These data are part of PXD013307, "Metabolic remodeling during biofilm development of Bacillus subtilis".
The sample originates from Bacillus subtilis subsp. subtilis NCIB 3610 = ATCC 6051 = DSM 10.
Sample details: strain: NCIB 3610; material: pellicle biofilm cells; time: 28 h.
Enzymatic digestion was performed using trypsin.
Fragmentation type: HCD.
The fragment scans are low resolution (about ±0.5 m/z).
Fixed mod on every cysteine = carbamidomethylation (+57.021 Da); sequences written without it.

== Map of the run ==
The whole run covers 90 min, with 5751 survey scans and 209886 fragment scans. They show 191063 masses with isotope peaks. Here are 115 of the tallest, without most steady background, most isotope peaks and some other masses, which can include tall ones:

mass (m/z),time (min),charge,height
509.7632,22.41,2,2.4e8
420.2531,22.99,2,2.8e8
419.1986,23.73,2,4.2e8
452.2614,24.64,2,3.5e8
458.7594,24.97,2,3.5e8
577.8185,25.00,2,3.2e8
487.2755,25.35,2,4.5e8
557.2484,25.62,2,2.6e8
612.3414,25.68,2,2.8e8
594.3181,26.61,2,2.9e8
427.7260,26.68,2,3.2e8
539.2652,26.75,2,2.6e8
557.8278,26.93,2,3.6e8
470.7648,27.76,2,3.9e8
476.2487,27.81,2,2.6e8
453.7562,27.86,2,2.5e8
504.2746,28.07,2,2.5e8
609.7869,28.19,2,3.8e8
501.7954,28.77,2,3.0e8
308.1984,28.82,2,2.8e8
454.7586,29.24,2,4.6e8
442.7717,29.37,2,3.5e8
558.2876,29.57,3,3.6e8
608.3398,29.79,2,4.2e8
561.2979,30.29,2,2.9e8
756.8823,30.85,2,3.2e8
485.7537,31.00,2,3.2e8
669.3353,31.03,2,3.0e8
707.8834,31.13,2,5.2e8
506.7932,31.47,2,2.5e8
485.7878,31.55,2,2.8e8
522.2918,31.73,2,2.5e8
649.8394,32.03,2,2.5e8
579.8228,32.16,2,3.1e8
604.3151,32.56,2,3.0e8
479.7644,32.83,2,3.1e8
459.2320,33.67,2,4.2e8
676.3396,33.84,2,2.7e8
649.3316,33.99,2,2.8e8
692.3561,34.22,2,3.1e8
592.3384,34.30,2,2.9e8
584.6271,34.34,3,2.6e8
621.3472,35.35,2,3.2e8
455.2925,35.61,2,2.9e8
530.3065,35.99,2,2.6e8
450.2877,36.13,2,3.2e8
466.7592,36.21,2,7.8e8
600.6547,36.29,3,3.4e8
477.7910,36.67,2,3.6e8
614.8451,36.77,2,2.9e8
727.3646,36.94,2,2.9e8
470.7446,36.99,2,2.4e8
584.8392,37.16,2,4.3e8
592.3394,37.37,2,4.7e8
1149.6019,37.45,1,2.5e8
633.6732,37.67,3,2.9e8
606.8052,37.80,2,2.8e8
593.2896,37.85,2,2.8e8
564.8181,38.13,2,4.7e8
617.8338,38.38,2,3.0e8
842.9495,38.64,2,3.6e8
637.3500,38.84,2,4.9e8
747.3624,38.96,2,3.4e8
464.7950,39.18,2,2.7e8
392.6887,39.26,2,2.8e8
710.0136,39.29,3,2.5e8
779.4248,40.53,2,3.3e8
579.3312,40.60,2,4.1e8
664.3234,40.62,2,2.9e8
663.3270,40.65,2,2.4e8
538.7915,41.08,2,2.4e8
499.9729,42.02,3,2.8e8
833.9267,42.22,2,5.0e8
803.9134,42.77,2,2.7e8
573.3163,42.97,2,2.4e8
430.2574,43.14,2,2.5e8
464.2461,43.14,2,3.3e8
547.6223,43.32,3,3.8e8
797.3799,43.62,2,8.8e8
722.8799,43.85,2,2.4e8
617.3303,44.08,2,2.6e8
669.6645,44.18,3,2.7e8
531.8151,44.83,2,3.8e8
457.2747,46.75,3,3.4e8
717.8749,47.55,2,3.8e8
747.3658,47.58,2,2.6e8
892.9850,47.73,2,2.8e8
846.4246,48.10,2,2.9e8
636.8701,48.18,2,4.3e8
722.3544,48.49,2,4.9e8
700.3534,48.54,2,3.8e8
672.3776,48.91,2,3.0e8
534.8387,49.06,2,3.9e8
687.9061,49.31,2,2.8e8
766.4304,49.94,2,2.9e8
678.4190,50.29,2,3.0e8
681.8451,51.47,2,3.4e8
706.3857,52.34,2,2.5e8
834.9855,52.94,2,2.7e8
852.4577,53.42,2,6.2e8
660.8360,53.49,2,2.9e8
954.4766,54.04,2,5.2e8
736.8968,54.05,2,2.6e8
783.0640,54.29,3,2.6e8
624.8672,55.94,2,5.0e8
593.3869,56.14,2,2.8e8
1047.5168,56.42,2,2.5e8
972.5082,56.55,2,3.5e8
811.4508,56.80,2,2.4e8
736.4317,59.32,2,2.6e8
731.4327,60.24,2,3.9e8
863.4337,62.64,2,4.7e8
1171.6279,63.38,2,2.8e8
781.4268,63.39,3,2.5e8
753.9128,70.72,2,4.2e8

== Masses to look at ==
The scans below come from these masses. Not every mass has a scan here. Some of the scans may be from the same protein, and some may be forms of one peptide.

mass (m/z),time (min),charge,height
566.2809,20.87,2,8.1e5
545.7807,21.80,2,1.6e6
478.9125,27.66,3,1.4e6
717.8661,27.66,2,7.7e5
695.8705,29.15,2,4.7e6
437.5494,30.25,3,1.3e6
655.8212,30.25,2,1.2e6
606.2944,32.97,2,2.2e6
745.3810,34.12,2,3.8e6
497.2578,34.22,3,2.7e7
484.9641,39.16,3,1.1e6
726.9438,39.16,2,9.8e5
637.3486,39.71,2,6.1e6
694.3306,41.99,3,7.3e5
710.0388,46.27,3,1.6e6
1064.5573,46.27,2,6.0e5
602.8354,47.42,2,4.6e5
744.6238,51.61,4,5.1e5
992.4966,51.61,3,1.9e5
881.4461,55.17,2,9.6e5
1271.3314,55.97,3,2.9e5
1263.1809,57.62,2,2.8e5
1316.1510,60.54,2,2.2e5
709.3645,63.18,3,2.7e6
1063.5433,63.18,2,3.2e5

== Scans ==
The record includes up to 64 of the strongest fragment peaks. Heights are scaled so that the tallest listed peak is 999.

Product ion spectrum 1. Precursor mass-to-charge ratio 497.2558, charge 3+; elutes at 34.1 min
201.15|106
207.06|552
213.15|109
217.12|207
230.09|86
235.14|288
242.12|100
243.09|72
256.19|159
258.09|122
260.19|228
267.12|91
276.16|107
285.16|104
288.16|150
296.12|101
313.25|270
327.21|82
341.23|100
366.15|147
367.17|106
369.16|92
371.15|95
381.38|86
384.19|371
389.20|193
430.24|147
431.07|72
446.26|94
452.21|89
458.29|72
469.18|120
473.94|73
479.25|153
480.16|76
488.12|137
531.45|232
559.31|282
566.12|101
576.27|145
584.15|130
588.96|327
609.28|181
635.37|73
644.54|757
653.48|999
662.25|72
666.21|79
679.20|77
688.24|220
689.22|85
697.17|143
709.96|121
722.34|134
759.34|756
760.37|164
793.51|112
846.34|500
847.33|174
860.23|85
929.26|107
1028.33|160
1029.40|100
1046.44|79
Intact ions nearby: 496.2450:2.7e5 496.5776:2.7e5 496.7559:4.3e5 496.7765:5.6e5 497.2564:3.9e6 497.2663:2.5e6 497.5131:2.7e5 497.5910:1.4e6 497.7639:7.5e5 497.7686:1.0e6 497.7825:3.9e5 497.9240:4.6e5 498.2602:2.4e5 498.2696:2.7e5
Annotated peaks:
| m/z | ion |
|---|---|
| 260.19 | y2 +IK |
| 446.26 | y4 +SV |
| 609.28 | y5 +Y |
| 722.34 | y6 +I |
| 430.24 | y7 2+ +H |
| 531.45 | y9 2+ +SD |
| 588.96 | y10 2+ +D |
| 653.48 | y11 2+ +E |
| 709.96 | y12 2+ +I |
| 473.94 | y12 3+ |
| 566.12 | b10 2+ |
| 242.12 | y2-H2O |
| 341.23 | y3-H2O |
| 644.54 | y11-H2O 2+ |
| 296.12 | b3-H2O |
| 488.12 | y8 2+ or a5 |
Candidates: {"AIEDSDHIYSVIK": "confident"}

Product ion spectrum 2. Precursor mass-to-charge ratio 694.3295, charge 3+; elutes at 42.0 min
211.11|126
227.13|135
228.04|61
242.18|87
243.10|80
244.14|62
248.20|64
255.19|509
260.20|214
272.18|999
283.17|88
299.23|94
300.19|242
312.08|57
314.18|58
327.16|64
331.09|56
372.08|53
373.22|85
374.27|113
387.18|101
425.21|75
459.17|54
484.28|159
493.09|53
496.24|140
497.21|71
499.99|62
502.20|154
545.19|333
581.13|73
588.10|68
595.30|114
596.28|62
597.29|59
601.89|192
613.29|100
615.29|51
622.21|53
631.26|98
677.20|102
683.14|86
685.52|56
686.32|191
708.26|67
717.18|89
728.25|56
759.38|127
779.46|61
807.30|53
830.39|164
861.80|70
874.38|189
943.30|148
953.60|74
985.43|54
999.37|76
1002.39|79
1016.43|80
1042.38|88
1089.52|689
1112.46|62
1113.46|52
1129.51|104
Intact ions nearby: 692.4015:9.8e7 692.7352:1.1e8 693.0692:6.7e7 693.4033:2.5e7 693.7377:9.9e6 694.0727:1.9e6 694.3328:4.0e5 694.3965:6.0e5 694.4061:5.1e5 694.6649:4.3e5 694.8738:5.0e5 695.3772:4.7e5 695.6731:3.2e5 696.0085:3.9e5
Annotated peaks:
| m/z | ion |
|---|---|
| 312.08 | y2 +HR |
| 425.21 | y3 +L |
| 496.24 | y4 +A |
| 595.30 | y5 +V |
| 708.26 | y6 +L |
| 779.46 | y7 +A |
| 953.60 | y9 +SS |
| 242.18 | b3 +GPS |
Candidates: {"GPSEYYEAACSSALVALHR": "probable"}

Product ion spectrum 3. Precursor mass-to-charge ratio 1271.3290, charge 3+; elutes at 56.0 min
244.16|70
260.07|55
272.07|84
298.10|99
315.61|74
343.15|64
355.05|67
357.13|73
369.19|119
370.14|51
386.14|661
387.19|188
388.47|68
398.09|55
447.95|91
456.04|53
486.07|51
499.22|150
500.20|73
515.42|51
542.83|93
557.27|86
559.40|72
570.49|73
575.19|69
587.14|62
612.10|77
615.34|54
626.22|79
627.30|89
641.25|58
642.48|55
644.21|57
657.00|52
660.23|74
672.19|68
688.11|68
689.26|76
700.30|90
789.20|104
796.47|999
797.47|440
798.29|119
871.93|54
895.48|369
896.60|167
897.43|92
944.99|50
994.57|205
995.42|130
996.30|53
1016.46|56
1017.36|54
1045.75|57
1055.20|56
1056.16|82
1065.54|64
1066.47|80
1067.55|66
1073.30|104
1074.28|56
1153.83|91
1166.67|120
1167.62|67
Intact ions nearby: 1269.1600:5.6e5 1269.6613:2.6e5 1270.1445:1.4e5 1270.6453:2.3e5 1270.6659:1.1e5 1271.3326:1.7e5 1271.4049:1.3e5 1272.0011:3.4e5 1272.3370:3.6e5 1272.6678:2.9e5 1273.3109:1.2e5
Annotated peaks:
| m/z | ion |
|---|---|
| 386.14 | y3 +PNR |
| 499.22 | y4 +I |
| 796.47 | y7 +PSL |
| 895.48 | y8 +V |
| 994.57 | y9 +V |
| 1065.54 | y10 +A |
| 1166.67 | y11 +T |
| 575.19 | b6 |
| 789.20 | b8 +LT |
| 1073.30 | b11 +GQV |
| 272.07 | y2-NH3 |
| 369.19 | y3-NH3 |
| 660.23 | a7 |
| 387.19 | y3 M+1 |
| 797.47 | y7 M+1 |
| 896.60 | y8 M+1 |
| 995.42 | y9 M+1 |
| 1074.28 | b11 M+1 |
| 1167.62 | y11 M+1 |
Candidates: {"AMEDAGLTGQVLSSRPTGVFVAAGNTDTAVVPSLIPNR": "probable"}

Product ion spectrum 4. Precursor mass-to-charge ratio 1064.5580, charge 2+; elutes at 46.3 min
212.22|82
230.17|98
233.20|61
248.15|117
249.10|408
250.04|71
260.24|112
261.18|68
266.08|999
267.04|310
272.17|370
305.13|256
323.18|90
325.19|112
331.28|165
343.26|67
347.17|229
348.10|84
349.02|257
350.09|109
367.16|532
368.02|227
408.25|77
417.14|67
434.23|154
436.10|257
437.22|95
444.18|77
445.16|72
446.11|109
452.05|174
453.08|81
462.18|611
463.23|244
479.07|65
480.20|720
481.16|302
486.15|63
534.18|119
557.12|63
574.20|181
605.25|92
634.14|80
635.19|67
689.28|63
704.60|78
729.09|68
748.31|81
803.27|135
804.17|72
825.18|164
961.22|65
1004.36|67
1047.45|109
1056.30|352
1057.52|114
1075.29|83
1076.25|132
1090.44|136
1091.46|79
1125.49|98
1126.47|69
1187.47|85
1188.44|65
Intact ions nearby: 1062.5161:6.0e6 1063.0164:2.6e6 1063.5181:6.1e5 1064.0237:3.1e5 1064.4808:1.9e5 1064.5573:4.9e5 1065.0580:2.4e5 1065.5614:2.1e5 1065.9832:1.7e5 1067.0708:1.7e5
Annotated peaks:
| m/z | ion |
|---|---|
| 260.24 | y2 +LK |
| 347.17 | y3 +S |
| 446.11 | y4 +V |
| 574.20 | y5 +Q |
| 689.28 | y6 +D |
| 803.27 | y7 +N |
| 1090.44 | y10 +SSL |
| 748.31 | y14 2+ |
| 825.18 | y16 2+ +PG |
| 266.08 | b2 +HQ |
| 367.16 | b3 +T |
| 480.20 | b4 +I |
| 634.14 | b6 +PG |
| 1125.49 | b11 |
| 248.15 | b2-H2O |
| 249.10 | b2-NH3 |
| 349.02 | b3-H2O |
| 462.18 | b4-H2O |
| 481.16 | b4 M+1 |
| 804.17 | y7 M+1 |
| 1091.46 | y10 M+1 |
| 1126.47 | b11 M+1 |
Candidates: {"HQTIPGISGFSSLNDQVSLK": "possible", "HQTIPGISGFSSLNDQVSIK": "possible"}

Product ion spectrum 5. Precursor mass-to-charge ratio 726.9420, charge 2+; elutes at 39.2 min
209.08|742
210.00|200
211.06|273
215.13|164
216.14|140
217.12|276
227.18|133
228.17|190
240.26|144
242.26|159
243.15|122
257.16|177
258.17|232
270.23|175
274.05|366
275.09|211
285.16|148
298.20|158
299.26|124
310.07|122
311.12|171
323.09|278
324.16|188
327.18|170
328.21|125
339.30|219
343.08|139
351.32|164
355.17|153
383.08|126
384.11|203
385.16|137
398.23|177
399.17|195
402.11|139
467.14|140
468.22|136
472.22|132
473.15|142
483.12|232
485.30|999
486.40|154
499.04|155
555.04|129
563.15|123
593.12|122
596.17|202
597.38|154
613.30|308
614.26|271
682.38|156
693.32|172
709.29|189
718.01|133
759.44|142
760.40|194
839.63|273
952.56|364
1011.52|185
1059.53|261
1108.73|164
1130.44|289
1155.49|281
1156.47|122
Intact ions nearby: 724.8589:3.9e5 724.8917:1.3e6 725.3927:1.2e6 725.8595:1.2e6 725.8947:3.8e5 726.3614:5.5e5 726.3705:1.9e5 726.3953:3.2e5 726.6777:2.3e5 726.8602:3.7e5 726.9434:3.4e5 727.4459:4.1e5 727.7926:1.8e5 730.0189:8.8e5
Annotated peaks:
| m/z | ion |
|---|---|
| 275.09 | y2 +QK |
| 485.30 | y4 +PL |
| 613.30 | y5 +K |
| 839.63 | y7 +II |
| 952.56 | y8 +L |
| 1108.73 | y10 +GV |
| 555.04 | y10 2+ |
| 217.12 | b2 +SE |
| 274.05 | b3 +G |
| 402.11 | b5 +AG |
| 257.16 | y2-H2O |
| 327.18 | b4-H2O |
| 384.11 | b5-H2O |
| 483.12 | b6-H2O |
| 596.17 | b7-H2O |
| 473.15 | a6 |
| 718.01 | prec-H2O 2+ |
| 486.40 | y4 M+1 |
Candidates: {"SEGAGVLIIKPLQK": "confident"}

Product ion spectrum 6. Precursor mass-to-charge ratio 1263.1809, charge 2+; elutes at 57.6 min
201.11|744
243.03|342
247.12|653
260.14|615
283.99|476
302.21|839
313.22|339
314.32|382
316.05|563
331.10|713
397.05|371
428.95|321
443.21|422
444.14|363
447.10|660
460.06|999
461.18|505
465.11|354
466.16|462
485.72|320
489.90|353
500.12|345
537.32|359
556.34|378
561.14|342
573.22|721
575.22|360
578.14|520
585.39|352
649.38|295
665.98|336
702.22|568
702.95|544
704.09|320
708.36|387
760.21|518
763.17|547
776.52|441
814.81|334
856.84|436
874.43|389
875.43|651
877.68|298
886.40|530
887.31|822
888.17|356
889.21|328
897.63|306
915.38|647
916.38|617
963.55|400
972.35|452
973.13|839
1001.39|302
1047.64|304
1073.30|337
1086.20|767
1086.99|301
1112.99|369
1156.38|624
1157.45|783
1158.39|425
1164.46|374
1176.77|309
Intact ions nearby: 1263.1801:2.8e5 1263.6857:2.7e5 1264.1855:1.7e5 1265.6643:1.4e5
Annotated peaks:
| m/z | ion |
|---|---|
| 260.14 | y2 +LK |
| 331.10 | y3 +A |
| 460.06 | y4 +E |
| 573.22 | y5 +I |
| 702.22 | y6 +E |
| 886.40 | y8 +AI |
| 1001.39 | y9 +D |
| 874.43 | y17 2+ |
| 201.11 | b2 +TV |
| 302.21 | b3 +T |
| 465.11 | b4 +Y |
| 578.14 | b5 +I |
| 915.38 | b8 +EAH |
| 972.35 | b9 +G |
| 1156.38 | b11 +IA |
| 283.99 | b3-H2O |
| 447.10 | b4-H2O |
Candidates: {"TVTYIEAHGIASPLADAIEIEALK": "confident"}

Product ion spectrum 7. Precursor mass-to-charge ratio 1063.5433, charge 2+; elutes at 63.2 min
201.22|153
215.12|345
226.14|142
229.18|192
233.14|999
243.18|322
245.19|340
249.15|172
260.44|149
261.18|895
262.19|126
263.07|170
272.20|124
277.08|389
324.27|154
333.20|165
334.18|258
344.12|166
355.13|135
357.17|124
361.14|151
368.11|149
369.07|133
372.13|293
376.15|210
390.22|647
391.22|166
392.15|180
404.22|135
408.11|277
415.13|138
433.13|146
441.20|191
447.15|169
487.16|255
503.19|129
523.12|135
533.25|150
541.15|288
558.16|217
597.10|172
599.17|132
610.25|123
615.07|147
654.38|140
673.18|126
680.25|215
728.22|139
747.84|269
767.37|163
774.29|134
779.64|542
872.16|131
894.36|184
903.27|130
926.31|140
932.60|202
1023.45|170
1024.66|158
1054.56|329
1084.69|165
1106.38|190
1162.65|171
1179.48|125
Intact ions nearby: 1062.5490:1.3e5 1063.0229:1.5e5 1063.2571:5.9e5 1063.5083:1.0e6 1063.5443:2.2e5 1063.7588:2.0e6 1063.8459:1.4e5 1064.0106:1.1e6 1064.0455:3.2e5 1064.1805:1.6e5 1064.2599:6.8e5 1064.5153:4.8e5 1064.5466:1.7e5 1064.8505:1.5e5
Annotated peaks:
| m/z | ion |
|---|---|
| 333.20 | y2 +WK |
| 404.22 | y3 +A |
| 541.15 | y4 +H |
| 654.38 | y5 +I |
| 767.37 | y6 +L |
| 201.22 | b2 +EA |
| 272.20 | b3 +A |
| 368.11 | b4-H2O |
| 615.07 | b6-NH3 |
| 1054.56 | prec-H2O 2+ |
Candidates: {"EAANMDPQEFLLLIHAWK": "probable"}

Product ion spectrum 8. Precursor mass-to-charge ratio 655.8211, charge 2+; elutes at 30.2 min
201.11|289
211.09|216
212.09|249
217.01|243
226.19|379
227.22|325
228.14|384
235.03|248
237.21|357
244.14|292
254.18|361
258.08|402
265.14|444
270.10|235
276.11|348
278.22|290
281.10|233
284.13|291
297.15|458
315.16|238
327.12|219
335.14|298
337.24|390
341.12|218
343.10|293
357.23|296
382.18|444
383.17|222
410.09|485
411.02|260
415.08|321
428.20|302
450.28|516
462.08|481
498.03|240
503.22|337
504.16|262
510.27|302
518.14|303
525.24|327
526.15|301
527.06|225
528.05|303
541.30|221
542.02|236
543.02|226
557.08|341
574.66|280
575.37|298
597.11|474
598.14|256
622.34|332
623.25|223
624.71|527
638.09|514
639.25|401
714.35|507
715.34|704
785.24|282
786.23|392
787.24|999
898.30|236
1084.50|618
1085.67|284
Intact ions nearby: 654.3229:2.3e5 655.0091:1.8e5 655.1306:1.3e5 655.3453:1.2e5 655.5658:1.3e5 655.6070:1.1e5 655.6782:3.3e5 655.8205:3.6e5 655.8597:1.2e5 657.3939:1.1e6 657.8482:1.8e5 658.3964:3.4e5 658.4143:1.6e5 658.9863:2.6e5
Annotated peaks:
| m/z | ion |
|---|---|
| 278.22 | y2 +MK |
| 335.14 | y3 +G |
| 503.22 | y5 +PA |
| 714.35 | y7 +PN |
| 785.24 | y8 +A |
| 276.11 | b3 +GMS |
| 597.11 | b6 +LHA |
| 258.08 | b3-H2O |
Candidates: {"GMSLHAPNPAGMK": "confident"}

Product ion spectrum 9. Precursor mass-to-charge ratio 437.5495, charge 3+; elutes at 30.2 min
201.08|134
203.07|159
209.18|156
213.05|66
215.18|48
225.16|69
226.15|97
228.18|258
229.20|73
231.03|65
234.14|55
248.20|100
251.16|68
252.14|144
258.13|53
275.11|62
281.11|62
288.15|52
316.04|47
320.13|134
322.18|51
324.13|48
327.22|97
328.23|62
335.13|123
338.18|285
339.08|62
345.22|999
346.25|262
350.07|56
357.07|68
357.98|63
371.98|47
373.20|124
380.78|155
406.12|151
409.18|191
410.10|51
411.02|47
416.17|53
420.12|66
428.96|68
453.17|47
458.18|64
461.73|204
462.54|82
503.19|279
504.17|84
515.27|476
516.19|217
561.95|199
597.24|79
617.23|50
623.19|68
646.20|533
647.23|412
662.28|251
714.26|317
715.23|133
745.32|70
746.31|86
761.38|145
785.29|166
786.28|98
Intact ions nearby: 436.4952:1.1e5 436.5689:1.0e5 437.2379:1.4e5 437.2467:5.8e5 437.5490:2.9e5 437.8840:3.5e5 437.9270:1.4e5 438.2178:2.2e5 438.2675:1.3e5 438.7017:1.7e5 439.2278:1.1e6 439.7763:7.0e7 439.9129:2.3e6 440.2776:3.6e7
The same neutral mass as scan 8, at another charge and at about the same time. Recurring here: scan 8's b6, y3, y5, y7 and y8.
Annotated peaks:
| m/z | ion |
|---|---|
| 335.13 | y3 +GMK |
| 406.12 | y4 +A |
| 503.19 | y5 +P |
| 252.14 | y5 2+ |
| 617.23 | y6 +N |
| 714.26 | y7 +P |
| 785.29 | y8 +A |
| 461.73 | y9 2+ +H |
| 561.95 | y11 2+ +SL |
| 597.24 | b6 |
| 504.17 | y5 M+1 |
| 715.23 | y7 M+1 |
| 786.28 | y8 M+1 |
Candidates: {"GMSLHAPNPAGMK": "confident"}

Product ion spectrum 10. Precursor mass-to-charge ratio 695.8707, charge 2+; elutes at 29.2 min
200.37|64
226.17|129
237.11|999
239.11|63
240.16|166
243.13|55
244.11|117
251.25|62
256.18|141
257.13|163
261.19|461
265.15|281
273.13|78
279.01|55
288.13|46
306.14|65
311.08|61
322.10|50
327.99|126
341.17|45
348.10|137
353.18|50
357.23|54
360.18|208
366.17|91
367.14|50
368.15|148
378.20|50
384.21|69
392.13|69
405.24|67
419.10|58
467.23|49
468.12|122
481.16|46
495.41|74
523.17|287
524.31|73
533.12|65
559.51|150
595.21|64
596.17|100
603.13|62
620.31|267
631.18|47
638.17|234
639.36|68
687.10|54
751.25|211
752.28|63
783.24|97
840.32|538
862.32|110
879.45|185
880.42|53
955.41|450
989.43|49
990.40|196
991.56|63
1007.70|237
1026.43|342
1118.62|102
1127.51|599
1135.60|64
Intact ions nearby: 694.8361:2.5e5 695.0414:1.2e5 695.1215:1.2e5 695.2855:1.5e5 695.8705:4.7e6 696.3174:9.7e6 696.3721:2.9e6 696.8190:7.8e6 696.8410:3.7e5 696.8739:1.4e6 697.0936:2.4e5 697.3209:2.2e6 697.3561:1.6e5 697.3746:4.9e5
Annotated peaks:
| m/z | ion |
|---|---|
| 261.19 | y2 +NK |
| 360.18 | y3 +V |
| 523.17 | y4 +Y |
| 638.17 | y5 +D |
| 751.25 | y6 +L |
| 879.45 | y7 +Q |
| 1007.70 | y8 +Q |
| 1135.60 | y9 +Q |
| 256.18 | b3 +AIA |
| 384.21 | b4 +Q |
| 243.13 | y2-H2O |
| 244.11 | y2-NH3 |
| 620.31 | y5-H2O |
| 862.32 | y7-NH3 |
| 989.43 | y8-H2O |
| 990.40 | y8-NH3 |
| 1118.62 | y9-NH3 |
| 559.51 | y9-H2O 2+ |
| 366.17 | b4-H2O |
| 524.31 | y4 M+1 |
| 639.36 | y5 M+1 |
| 752.28 | y6 M+1 |
| 880.42 | y7 M+1 |
| 991.56 | y8-NH3 M+1 |
Candidates: {"AIAQQQLDYVNK": "confident"}

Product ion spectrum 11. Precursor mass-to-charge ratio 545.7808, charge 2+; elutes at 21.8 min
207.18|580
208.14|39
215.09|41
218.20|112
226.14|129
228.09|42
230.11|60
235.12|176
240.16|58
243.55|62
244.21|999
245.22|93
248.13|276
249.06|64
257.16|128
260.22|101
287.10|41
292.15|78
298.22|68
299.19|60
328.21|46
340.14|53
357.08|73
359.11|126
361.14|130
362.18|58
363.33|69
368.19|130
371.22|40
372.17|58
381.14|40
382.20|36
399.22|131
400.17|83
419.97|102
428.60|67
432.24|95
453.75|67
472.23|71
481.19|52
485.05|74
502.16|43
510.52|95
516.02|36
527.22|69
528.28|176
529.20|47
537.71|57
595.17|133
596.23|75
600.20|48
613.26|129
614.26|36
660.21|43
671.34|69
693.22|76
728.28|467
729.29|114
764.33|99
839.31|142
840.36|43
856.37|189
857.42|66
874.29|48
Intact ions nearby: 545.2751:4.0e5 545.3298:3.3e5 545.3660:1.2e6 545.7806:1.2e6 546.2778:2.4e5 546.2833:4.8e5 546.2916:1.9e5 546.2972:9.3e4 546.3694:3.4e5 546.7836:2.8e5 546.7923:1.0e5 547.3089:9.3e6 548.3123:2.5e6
Annotated peaks:
| m/z | ion |
|---|---|
| 244.21 | y2 +PK |
| 359.11 | y3 +D |
| 472.23 | y4 +I |
| 600.20 | y5 +Q |
| 671.34 | y6 +A |
| 728.28 | y7 +G |
| 856.37 | y8 +Q |
| 510.52 | y9 2+ +Y |
| 235.12 | b2 +AY |
| 419.97 | b4 +QG |
| 226.14 | y2-H2O |
| 839.31 | y8-NH3 |
| 207.18 | a2 |
| 729.29 | y7 M+1 |
| 840.36 | y8-NH3 M+1 |
| 857.42 | y8 M+1 |
Candidates: {"AYQGAQIDPK": "confident"}

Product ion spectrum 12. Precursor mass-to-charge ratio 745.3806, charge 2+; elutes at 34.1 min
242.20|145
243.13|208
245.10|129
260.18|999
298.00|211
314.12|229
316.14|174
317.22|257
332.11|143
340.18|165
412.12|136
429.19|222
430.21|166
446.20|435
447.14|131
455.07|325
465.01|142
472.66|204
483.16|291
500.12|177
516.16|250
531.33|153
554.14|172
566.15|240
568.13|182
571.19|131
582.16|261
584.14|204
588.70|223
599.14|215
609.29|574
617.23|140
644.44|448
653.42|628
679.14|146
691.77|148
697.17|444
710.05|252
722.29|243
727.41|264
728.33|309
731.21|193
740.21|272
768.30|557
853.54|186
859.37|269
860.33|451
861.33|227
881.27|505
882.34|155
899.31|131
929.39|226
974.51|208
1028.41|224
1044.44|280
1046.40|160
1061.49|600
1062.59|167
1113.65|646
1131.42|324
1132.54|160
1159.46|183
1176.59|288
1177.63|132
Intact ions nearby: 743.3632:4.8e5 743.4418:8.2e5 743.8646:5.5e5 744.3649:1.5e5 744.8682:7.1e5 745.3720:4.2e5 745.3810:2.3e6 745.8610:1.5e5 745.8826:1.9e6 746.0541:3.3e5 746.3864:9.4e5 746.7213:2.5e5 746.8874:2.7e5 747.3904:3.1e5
The same neutral mass as scan 1, at another charge and at about the same time. Recurring here: scan 1's y2, y4, y5, y6, y9 2+, y10 2+ and y11 2+.
Annotated peaks:
| m/z | ion |
|---|---|
| 260.18 | y2 +IK |
| 446.20 | y4 +SV |
| 609.29 | y5 +Y |
| 722.29 | y6 +I |
| 859.37 | y7 +H |
| 974.51 | y8 +D |
| 1061.49 | y9 +S |
| 531.33 | y9 2+ |
| 1176.59 | y10 +D |
| 588.70 | y10 2+ |
| 653.42 | y11 2+ +E |
| 314.12 | b3 +AIE |
| 516.16 | b5 +DS |
| 768.30 | b7 +DH |
| 881.27 | b8 +I |
| 1044.44 | b9 +Y |
| 1131.42 | b10 +S |
| 242.20 | y2-H2O |
| 243.13 | y2-NH3 |
| 1159.46 | y10-NH3 |
| 740.21 | a7 |
| 429.19 | b4 or y4-NH3 |
| 447.14 | y4 M+1 |
| 882.34 | b8 M+1 |
| 1062.59 | y9 M+1 |
| 1132.54 | b10 M+1 |
| 1177.63 | y10 M+1 |
Candidates: {"AIEDSDHIYSVIK": "confident"}

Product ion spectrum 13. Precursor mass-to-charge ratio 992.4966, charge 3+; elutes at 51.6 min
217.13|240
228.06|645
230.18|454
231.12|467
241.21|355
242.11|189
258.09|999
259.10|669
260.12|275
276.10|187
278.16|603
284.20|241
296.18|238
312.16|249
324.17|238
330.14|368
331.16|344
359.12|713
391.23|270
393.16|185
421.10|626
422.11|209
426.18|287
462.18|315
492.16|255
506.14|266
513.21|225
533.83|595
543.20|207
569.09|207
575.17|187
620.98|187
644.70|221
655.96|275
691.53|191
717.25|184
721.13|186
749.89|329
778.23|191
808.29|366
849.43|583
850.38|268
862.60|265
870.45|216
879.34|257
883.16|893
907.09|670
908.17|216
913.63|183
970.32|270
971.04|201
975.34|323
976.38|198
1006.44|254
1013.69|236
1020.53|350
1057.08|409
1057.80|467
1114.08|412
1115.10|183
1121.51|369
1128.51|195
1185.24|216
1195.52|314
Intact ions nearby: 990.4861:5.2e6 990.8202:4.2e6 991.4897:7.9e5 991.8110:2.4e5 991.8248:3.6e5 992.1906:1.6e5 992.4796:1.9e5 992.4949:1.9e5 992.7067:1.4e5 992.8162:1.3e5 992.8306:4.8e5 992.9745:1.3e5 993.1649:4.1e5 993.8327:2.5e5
Annotated peaks:
| m/z | ion |
|---|---|
| 278.16 | y2 +MK |
| 391.23 | y3 +L |
| 462.18 | y4 +A |
| 721.13 | y7 +GMA |
| 808.29 | y8 +S |
| 1020.53 | y10 +LV |
| 849.43 | y17 2+ |
| 913.63 | y18 2+ +K |
| 970.32 | y19 2+ +L |
| 1013.69 | y20 2+ +S |
| 1057.08 | y21 2+ +S |
| 1114.08 | y22 2+ +I |
| 1195.52 | y23 2+ +Y |
| 883.16 | y25 3+ +PC |
| 330.14 | b3 +EEA |
| 1128.51 | b21 2+ |
| 862.60 | b25 3+ |
| 312.16 | b3-H2O |
| 569.09 | b5-H2O |
| 231.12 | a2 |
Candidates: {"EEAPCYISSLKPSIGHGELVSGMAALMK": "confident"}

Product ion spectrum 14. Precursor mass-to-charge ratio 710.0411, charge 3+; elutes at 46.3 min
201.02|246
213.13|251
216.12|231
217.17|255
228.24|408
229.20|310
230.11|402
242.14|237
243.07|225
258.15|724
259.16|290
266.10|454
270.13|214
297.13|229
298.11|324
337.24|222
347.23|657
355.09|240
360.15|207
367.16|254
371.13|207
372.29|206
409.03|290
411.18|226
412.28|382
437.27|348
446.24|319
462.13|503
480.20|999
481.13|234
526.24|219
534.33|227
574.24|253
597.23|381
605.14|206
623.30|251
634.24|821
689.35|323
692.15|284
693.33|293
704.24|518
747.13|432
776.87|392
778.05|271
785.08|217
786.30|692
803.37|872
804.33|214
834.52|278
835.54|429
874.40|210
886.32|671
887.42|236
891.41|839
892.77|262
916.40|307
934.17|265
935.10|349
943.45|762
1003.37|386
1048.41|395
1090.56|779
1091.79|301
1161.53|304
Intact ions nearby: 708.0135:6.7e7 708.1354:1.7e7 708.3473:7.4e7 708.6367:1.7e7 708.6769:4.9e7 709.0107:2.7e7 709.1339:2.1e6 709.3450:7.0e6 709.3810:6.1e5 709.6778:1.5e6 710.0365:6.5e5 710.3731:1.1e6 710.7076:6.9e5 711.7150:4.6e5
Annotated peaks:
| m/z | ion |
|---|---|
| 347.23 | y3 +SLK |
| 446.24 | y4 +V |
| 574.24 | y5 +Q |
| 689.35 | y6 +D |
| 803.37 | y7 +N |
| 916.40 | y8 +L |
| 1003.37 | y9 +S |
| 1090.56 | y10 +S |
| 776.87 | y15 2+ |
| 266.10 | b2 +HQ |
| 367.16 | b3 +T |
| 480.20 | b4 +I |
| 634.24 | b6 +PG |
| 834.52 | b8 +IS |
| 935.10 | b18 2+ |
| 242.14 | y2-H2O |
| 874.40 | b9-NH3 |
| 891.41 | b9 or b17 2+ |
| 704.24 | prec-H2O 3+ |
| 481.13 | b4 M+1 |
| 804.33 | y7 M+1 |
Candidates: {"HQTIPGISGFSSLNDQVSLK": "possible", "HQTIPGISGFSSLNDQVSIK": "possible"}

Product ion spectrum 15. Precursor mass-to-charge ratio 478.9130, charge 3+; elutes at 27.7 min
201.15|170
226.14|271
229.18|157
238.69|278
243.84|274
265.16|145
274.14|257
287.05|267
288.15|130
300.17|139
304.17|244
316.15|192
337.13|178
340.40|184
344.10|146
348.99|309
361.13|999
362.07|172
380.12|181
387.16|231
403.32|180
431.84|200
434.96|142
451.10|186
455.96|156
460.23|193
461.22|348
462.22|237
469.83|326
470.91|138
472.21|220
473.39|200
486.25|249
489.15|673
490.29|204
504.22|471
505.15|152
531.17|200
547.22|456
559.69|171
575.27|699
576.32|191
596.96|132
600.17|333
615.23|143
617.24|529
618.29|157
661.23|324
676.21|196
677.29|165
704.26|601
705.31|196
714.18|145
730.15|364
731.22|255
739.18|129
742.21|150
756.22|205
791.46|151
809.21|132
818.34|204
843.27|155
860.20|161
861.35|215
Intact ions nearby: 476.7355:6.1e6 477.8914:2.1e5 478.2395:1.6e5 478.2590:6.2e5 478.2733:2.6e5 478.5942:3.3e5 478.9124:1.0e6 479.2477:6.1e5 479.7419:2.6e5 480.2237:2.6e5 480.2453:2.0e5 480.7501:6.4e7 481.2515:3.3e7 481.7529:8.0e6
Annotated peaks:
| m/z | ion |
|---|---|
| 361.13 | y2 +WR |
| 489.15 | y3 +Q |
| 617.24 | y4 +Q |
| 304.17 | b2 +FR |
| 504.22 | b4 +VT |
| 575.27 | b5 +A |
| 704.26 | b6 +E |
| 818.34 | b7 +N |
| 472.21 | y3-NH3 |
| 287.05 | b2-NH3 |
| 486.25 | b4-H2O |
| 362.07 | y2 M+1 |
| 490.29 | y3 M+1 |
| 505.15 | b4 M+1 |
| 576.32 | b5 M+1 |
| 618.29 | y4 M+1 |
| 705.31 | b6 M+1 |
Candidates: {"FRVTAENQQWR": "confident"}

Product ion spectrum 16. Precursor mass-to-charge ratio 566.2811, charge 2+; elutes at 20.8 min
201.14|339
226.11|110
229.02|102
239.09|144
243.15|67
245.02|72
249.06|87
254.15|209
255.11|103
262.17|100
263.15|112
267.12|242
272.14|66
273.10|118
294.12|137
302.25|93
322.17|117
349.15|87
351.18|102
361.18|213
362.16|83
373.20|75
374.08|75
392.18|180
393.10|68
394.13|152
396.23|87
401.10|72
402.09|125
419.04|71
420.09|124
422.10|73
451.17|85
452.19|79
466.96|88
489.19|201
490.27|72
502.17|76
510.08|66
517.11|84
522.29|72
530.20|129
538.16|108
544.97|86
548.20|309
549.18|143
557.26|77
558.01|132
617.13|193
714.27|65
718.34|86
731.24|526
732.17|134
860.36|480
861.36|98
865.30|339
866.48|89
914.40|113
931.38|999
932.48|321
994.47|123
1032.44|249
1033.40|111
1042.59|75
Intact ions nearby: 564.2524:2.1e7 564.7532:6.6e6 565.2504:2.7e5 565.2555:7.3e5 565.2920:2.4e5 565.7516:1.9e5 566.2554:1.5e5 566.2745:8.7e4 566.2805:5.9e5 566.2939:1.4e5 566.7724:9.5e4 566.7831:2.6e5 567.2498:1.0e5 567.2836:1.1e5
Against scan 15, the neutral mass is about 303.17 Da lighter. Shared peaks include scan 15's y2, y3 and y4. Shifted by that mass: scan 15's b4 to 201.14 (b2 here), b5 to 272.14 (b3 here), b6 to 401.10 (b4 here).
Annotated peaks:
| m/z | ion |
|---|---|
| 361.18 | y2 +WR |
| 489.19 | y3 +Q |
| 617.13 | y4 +Q |
| 731.24 | y5 +N |
| 860.36 | y6 +E |
| 931.38 | y7 +A |
| 1032.44 | y8 +T |
| 201.14 | b2 +VT |
| 272.14 | b3 +A |
| 401.10 | b4 +E |
| 714.27 | y5-NH3 |
| 914.40 | y7-NH3 |
| 254.15 | b3-H2O |
| 373.20 | a4 |
| 557.26 | prec-H2O 2+ |
| 490.27 | y3 M+1 |
| 732.17 | y5 M+1 |
| 861.36 | y6 M+1 |
| 932.48 | y7 M+1 |
| 1033.40 | y8 M+1 |
Candidates: {"VTAENQQWR": "confident"}

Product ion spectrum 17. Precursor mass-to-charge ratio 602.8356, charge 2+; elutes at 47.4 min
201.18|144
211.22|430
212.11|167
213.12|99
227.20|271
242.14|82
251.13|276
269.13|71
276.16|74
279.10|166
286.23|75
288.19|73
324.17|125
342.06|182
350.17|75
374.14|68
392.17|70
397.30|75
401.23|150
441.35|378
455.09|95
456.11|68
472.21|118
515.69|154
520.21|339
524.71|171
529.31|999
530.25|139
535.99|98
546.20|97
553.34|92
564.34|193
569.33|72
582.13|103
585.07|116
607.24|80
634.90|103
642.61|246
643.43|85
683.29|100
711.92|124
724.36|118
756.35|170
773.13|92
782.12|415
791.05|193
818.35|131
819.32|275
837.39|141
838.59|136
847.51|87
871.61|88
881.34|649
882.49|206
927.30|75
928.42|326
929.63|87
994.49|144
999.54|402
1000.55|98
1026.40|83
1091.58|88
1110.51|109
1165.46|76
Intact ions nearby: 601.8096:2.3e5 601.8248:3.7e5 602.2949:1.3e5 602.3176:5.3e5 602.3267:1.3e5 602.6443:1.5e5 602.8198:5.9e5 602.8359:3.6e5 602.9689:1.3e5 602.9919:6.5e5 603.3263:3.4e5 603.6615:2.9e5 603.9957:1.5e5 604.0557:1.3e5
Annotated peaks:
| m/z | ion |
|---|---|
| 276.16 | y2 +EK |
| 520.21 | y4 +PF |
| 683.29 | y5 +Y |
| 881.34 | y7 +PT |
| 441.35 | y7 2+ |
| 994.49 | y8 +L |
| 1091.58 | y9 +P |
| 546.20 | y9 2+ |
| 211.22 | b2 +IP |
| 324.17 | b3 +L |
| 882.49 | y7 M+1 |
Candidates: {"IPLPTYPFEK": "confident"}

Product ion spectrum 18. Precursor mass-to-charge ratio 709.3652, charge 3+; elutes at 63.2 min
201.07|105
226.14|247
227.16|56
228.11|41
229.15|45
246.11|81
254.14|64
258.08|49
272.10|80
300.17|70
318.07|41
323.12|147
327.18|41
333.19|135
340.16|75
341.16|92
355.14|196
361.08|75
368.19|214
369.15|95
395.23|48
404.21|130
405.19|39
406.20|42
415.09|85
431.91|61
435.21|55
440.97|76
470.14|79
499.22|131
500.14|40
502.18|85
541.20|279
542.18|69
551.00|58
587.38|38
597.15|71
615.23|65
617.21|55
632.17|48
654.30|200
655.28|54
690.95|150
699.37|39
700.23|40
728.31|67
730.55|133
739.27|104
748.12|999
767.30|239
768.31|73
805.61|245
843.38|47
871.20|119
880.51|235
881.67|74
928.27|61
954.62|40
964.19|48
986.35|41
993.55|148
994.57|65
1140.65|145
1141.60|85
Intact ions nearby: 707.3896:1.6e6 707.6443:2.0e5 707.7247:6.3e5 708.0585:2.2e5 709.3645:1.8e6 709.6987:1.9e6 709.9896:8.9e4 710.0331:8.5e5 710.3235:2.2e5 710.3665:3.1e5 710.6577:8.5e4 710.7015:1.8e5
The same neutral mass as scan 7, in a different charge state and at about the same time. The peaks in common include scan 7's b2, b3, y2, y3, y4, y5 and y6.
Annotated peaks:
| m/z | ion |
|---|---|
| 333.19 | y2 +WK |
| 404.21 | y3 +A |
| 541.20 | y4 +H |
| 654.30 | y5 +I |
| 767.30 | y6 +L |
| 880.51 | y7 +L |
| 993.55 | y8 +L |
| 1140.65 | y9 +F |
| 699.37 | y11 2+ +QE |
| 748.12 | y12 2+ +P |
| 805.61 | y13 2+ +D |
| 871.20 | y14 2+ +M |
| 201.07 | b2 +EA |
| 272.10 | b3 +A |
| 632.17 | b6 +NMD |
| 986.35 | b9 +PQE |
| 254.14 | b3-H2O |
| 368.19 | b4-H2O |
| 499.22 | y12 3+ or b5-H2O |
| 405.19 | y3 M+1 |
| 542.18 | y4 M+1 |
| 655.28 | y5 M+1 |
| 768.31 | y6 M+1 |
| 881.67 | y7 M+1 |
| 994.57 | y8 M+1 |
| 1141.60 | y9 M+1 |
Candidates: {"EAANMDPQEFLLLIHAWK": "confident"}

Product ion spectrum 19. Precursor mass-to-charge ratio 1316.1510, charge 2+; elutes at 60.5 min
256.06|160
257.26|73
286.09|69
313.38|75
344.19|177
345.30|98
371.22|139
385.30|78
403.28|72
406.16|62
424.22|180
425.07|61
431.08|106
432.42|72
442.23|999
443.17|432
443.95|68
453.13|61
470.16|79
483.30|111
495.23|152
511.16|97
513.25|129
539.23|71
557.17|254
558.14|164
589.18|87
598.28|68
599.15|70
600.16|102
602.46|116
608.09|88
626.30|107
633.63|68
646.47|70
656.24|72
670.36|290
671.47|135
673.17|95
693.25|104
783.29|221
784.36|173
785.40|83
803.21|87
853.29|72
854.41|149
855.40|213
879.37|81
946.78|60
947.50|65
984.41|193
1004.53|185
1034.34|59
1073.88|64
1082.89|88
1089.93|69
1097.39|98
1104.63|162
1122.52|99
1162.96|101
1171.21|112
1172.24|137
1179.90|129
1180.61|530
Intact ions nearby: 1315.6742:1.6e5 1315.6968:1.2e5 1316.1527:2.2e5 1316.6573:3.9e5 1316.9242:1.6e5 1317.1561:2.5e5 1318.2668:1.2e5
Annotated peaks:
| m/z | ion |
|---|---|
| 385.30 | y3 +PLR |
| 442.23 | y4 +G |
| 557.17 | y5 +D |
| 670.36 | y6 +L |
| 783.29 | y7 +L |
| 854.41 | y8 +A |
| 693.25 | y13 2+ |
| 371.22 | b4 |
| 470.16 | b5 +V |
| 424.22 | y4-H2O |
| 539.23 | y5-H2O |
| 256.06 | b3-H2O |
| 453.13 | b5-NH3 |
| 599.15 | b6-H2O |
| 589.18 | a6 |
| 425.07 | y4-H2O M+1 |
| 671.47 | y6 M+1 |
Candidates: {"SSVPVFSGNAENGSSDLEALLDGPLR": "probable"}

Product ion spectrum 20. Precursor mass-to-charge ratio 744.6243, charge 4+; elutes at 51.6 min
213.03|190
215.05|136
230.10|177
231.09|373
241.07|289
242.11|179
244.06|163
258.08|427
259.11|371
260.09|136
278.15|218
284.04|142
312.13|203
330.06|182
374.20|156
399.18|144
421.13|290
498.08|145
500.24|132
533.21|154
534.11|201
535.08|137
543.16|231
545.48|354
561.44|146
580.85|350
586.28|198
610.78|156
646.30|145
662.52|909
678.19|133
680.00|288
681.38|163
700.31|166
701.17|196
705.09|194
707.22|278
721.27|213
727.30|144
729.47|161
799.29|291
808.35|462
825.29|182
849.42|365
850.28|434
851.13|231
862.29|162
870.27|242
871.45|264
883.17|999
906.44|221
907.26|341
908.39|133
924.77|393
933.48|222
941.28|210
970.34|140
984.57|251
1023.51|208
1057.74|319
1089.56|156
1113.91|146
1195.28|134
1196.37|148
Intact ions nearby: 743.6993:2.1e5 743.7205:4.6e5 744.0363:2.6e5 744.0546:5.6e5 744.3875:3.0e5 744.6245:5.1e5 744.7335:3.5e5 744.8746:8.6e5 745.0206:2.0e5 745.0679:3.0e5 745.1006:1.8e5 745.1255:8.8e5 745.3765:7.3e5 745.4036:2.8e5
The same neutral mass as scan 13, in a different charge state and at about the same time. The peaks in common include scan 13's y2, y7, y8, y17 2+, y19 2+, y22 2+, y23 2+ and y25 3+.
Annotated peaks:
| m/z | ion |
|---|---|
| 278.15 | y2 +MK |
| 533.21 | y5 +AAL |
| 721.27 | y7 +GM |
| 808.35 | y8 +S |
| 907.26 | y9 +V |
| 701.17 | y14 2+ |
| 849.42 | y17 2+ +PSI |
| 970.34 | y19 2+ +LK |
| 1113.91 | y22 2+ +ISS |
| 1195.28 | y23 2+ +Y |
| 883.17 | y25 3+ +PC |
| 330.06 | b3 +EEA |
| 374.20 | y3-NH3 |
| 646.30 | y6-H2O |
| 241.07 | b2-H2O |
| 312.13 | b3-H2O |
| 231.09 | a2 |
| 399.18 | a4 |
| 908.39 | y9 M+1 |
Candidates: {"EEAPCYISSLKPSIGHGELVSGMAALMK": "confident"}

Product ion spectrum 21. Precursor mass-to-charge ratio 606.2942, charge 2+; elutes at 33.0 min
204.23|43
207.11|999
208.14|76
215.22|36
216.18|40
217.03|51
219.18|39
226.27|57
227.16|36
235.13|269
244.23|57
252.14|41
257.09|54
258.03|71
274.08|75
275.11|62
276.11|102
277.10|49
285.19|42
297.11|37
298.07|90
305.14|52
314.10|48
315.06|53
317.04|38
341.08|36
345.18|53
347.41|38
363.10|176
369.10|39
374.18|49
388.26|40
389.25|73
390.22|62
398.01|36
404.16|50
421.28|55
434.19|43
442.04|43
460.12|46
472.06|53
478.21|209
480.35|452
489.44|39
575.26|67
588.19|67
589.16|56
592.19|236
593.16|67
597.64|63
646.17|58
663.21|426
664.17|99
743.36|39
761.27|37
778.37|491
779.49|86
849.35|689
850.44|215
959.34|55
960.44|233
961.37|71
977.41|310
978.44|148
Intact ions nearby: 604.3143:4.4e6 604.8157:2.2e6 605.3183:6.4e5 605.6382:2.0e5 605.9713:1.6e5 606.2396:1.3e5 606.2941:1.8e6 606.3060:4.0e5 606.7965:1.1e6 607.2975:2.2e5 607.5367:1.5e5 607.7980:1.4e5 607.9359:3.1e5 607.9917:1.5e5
Annotated peaks:
| m/z | ion |
|---|---|
| 274.08 | y2 +VR |
| 421.28 | y3 +F |
| 478.21 | y4 +G |
| 592.19 | y5 +N |
| 663.21 | y6 +A |
| 778.37 | y7 +D |
| 849.35 | y8 +A |
| 977.41 | y9 +Q |
| 235.13 | b2 +SF |
| 363.10 | b3 +Q |
| 434.19 | b4 +A |
| 257.09 | y2-NH3 |
| 404.16 | y3-NH3 |
| 575.26 | y5-NH3 |
| 761.27 | y7-NH3 |
| 959.34 | y9-H2O |
| 960.44 | y9-NH3 |
| 480.35 | y9-H2O 2+ |
| 217.03 | b2-H2O |
| 345.18 | b3-H2O |
| 207.11 | a2 |
| 593.16 | y5 M+1 |
| 664.17 | y6 M+1 |
| 779.49 | y7 M+1 |
| 850.44 | y8 M+1 |
| 961.37 | y9-NH3 M+1 |
| 978.44 | y9 M+1 |
Candidates: {"SFQADANGFVR": "confident"}

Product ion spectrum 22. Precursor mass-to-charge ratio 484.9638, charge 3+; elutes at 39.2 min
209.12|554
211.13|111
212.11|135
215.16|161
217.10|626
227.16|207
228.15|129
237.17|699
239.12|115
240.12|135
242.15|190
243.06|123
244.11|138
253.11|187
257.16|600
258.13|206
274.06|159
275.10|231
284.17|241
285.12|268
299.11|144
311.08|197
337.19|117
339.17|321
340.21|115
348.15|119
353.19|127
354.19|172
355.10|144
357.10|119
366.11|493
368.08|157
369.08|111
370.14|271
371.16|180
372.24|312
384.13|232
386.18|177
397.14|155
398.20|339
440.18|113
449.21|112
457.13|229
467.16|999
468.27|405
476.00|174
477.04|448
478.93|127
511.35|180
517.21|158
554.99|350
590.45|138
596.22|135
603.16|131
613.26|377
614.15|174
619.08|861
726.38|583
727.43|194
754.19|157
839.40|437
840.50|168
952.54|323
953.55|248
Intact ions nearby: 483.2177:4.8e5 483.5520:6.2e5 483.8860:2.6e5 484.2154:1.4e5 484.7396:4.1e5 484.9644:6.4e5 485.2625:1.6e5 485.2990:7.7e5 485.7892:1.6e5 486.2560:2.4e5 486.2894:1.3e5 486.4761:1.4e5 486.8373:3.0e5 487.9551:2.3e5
The same neutral mass as scan 5, at another charge and at about the same time. Recurring here: that scan's b2, b3, y2, y5, y7, y8 and y10 2+.
Annotated peaks:
| m/z | ion |
|---|---|
| 275.10 | y2 +QK |
| 613.26 | y5 +KPL |
| 726.38 | y6 +I |
| 839.40 | y7 +I |
| 952.54 | y8 +L |
| 477.04 | y8 2+ |
| 554.99 | y10 2+ +GV |
| 590.45 | y11 2+ +A |
| 619.08 | y12 2+ +G |
| 217.10 | b2 +SE |
| 274.06 | b3 +G |
| 257.16 | y2-H2O |
| 467.16 | y4-H2O |
| 370.14 | y3-H2O or y10 3+ |
| 596.22 | b7-H2O or y5-NH3 |
| 478.93 | prec-H2O 3+ |
| 468.27 | y4-H2O M+1 |
| 727.43 | y6 M+1 |
| 840.50 | y7 M+1 |
| 953.55 | y8 M+1 |
Candidates: {"SEGAGVLIIKPLQK": "confident"}

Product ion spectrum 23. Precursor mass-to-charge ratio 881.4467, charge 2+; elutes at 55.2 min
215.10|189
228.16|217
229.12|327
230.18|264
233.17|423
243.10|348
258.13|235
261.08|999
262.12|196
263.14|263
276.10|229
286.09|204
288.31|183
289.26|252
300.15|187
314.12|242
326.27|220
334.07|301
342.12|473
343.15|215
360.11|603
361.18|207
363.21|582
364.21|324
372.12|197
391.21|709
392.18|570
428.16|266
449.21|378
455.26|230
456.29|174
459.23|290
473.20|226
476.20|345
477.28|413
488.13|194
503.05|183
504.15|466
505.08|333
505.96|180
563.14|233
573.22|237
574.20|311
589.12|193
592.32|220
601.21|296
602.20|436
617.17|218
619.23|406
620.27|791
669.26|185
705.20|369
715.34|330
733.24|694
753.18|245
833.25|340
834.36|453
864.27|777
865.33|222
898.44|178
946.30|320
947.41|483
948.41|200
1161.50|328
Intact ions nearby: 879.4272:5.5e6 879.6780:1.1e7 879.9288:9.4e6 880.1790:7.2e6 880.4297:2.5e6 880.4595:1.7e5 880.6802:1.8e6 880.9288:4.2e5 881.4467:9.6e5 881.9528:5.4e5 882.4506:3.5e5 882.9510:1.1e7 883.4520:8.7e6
Annotated peaks:
| m/z | ion |
|---|---|
| 276.10 | y2 +EK |
| 503.05 | y4 +NL |
| 617.17 | y5 +N |
| 833.25 | y7 +SE |
| 946.30 | y8 +L |
| 261.08 | b2 +EM |
| 360.11 | b3 +V |
| 473.20 | b4 +I |
| 602.20 | b5 +E |
| 258.13 | y2-H2O |
| 372.12 | y3-NH3 |
| 243.10 | b2-H2O |
| 342.12 | b3-H2O |
| 455.26 | b4-H2O |
| 233.17 | a2 |
| 361.18 | b3 M+1 |
Candidates: {"EMVIETLLSENNLEK": "probable"}

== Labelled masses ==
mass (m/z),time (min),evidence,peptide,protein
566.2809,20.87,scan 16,VTAENQQWR,pksR
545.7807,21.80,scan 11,AYQGAQIDPK,pksR
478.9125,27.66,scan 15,FRVTAENQQWR,pksR
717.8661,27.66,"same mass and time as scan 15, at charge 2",FRVTAENQQWR,pksR
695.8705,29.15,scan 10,AIAQQQLDYVNK,pksR
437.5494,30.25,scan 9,GMSLHAPNPAGMK,pksR
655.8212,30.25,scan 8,GMSLHAPNPAGMK,pksR
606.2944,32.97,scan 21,SFQADANGFVR,pksR
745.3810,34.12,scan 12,AIEDSDHIYSVIK,pksR
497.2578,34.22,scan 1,AIEDSDHIYSVIK,pksR
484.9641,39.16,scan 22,SEGAGVLIIKPLQK,pksR
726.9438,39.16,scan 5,SEGAGVLIIKPLQK,pksR
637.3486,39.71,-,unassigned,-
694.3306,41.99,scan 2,GPSEYYEAACSSALVALHR,pksR
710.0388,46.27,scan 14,HQTIPGISGFSSLNDQVSLK (I or L uncertain),pksR
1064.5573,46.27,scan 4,HQTIPGISGFSSLNDQVSLK (I or L uncertain),pksR
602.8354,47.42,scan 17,IPLPTYPFEK,pksR
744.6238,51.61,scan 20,EEAPCYISSLKPSIGHGELVSGMAALMK,pksR
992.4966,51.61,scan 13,EEAPCYISSLKPSIGHGELVSGMAALMK,pksR
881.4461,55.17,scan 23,EMVIETLLSENNLEK,pksR
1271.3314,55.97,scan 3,AMEDAGLTGQVLSSRPTGVFVAAGNTDTAVVPSLIPNR,pksR
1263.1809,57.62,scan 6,TVTYIEAHGIASPLADAIEIEALK,pksR
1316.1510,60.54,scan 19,SSVPVFSGNAENGSSDLEALLDGPLR,pksR
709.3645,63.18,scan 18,EAANMDPQEFLLLIHAWK,pksR
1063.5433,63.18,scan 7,EAANMDPQEFLLLIHAWK,pksR

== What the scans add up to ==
- Scans 1, 2, 3, 4, 5, 6, 7, 8, 9, 10, 11, 12, 13, 14, 15, 16, 17, 18, 19, 20, 21, 22 and 23: 17 peptides of Polyketide synthase PksR (pksR, O31784). These scans cover residues 1607-1662, 1671-1689, 1733-1770, 1780-1792, 1798-1831, 1847-1874, 1881-1900, 1904-1914, 1977-1988, 2039-2079 and 2104-2113 of its 2543 residues.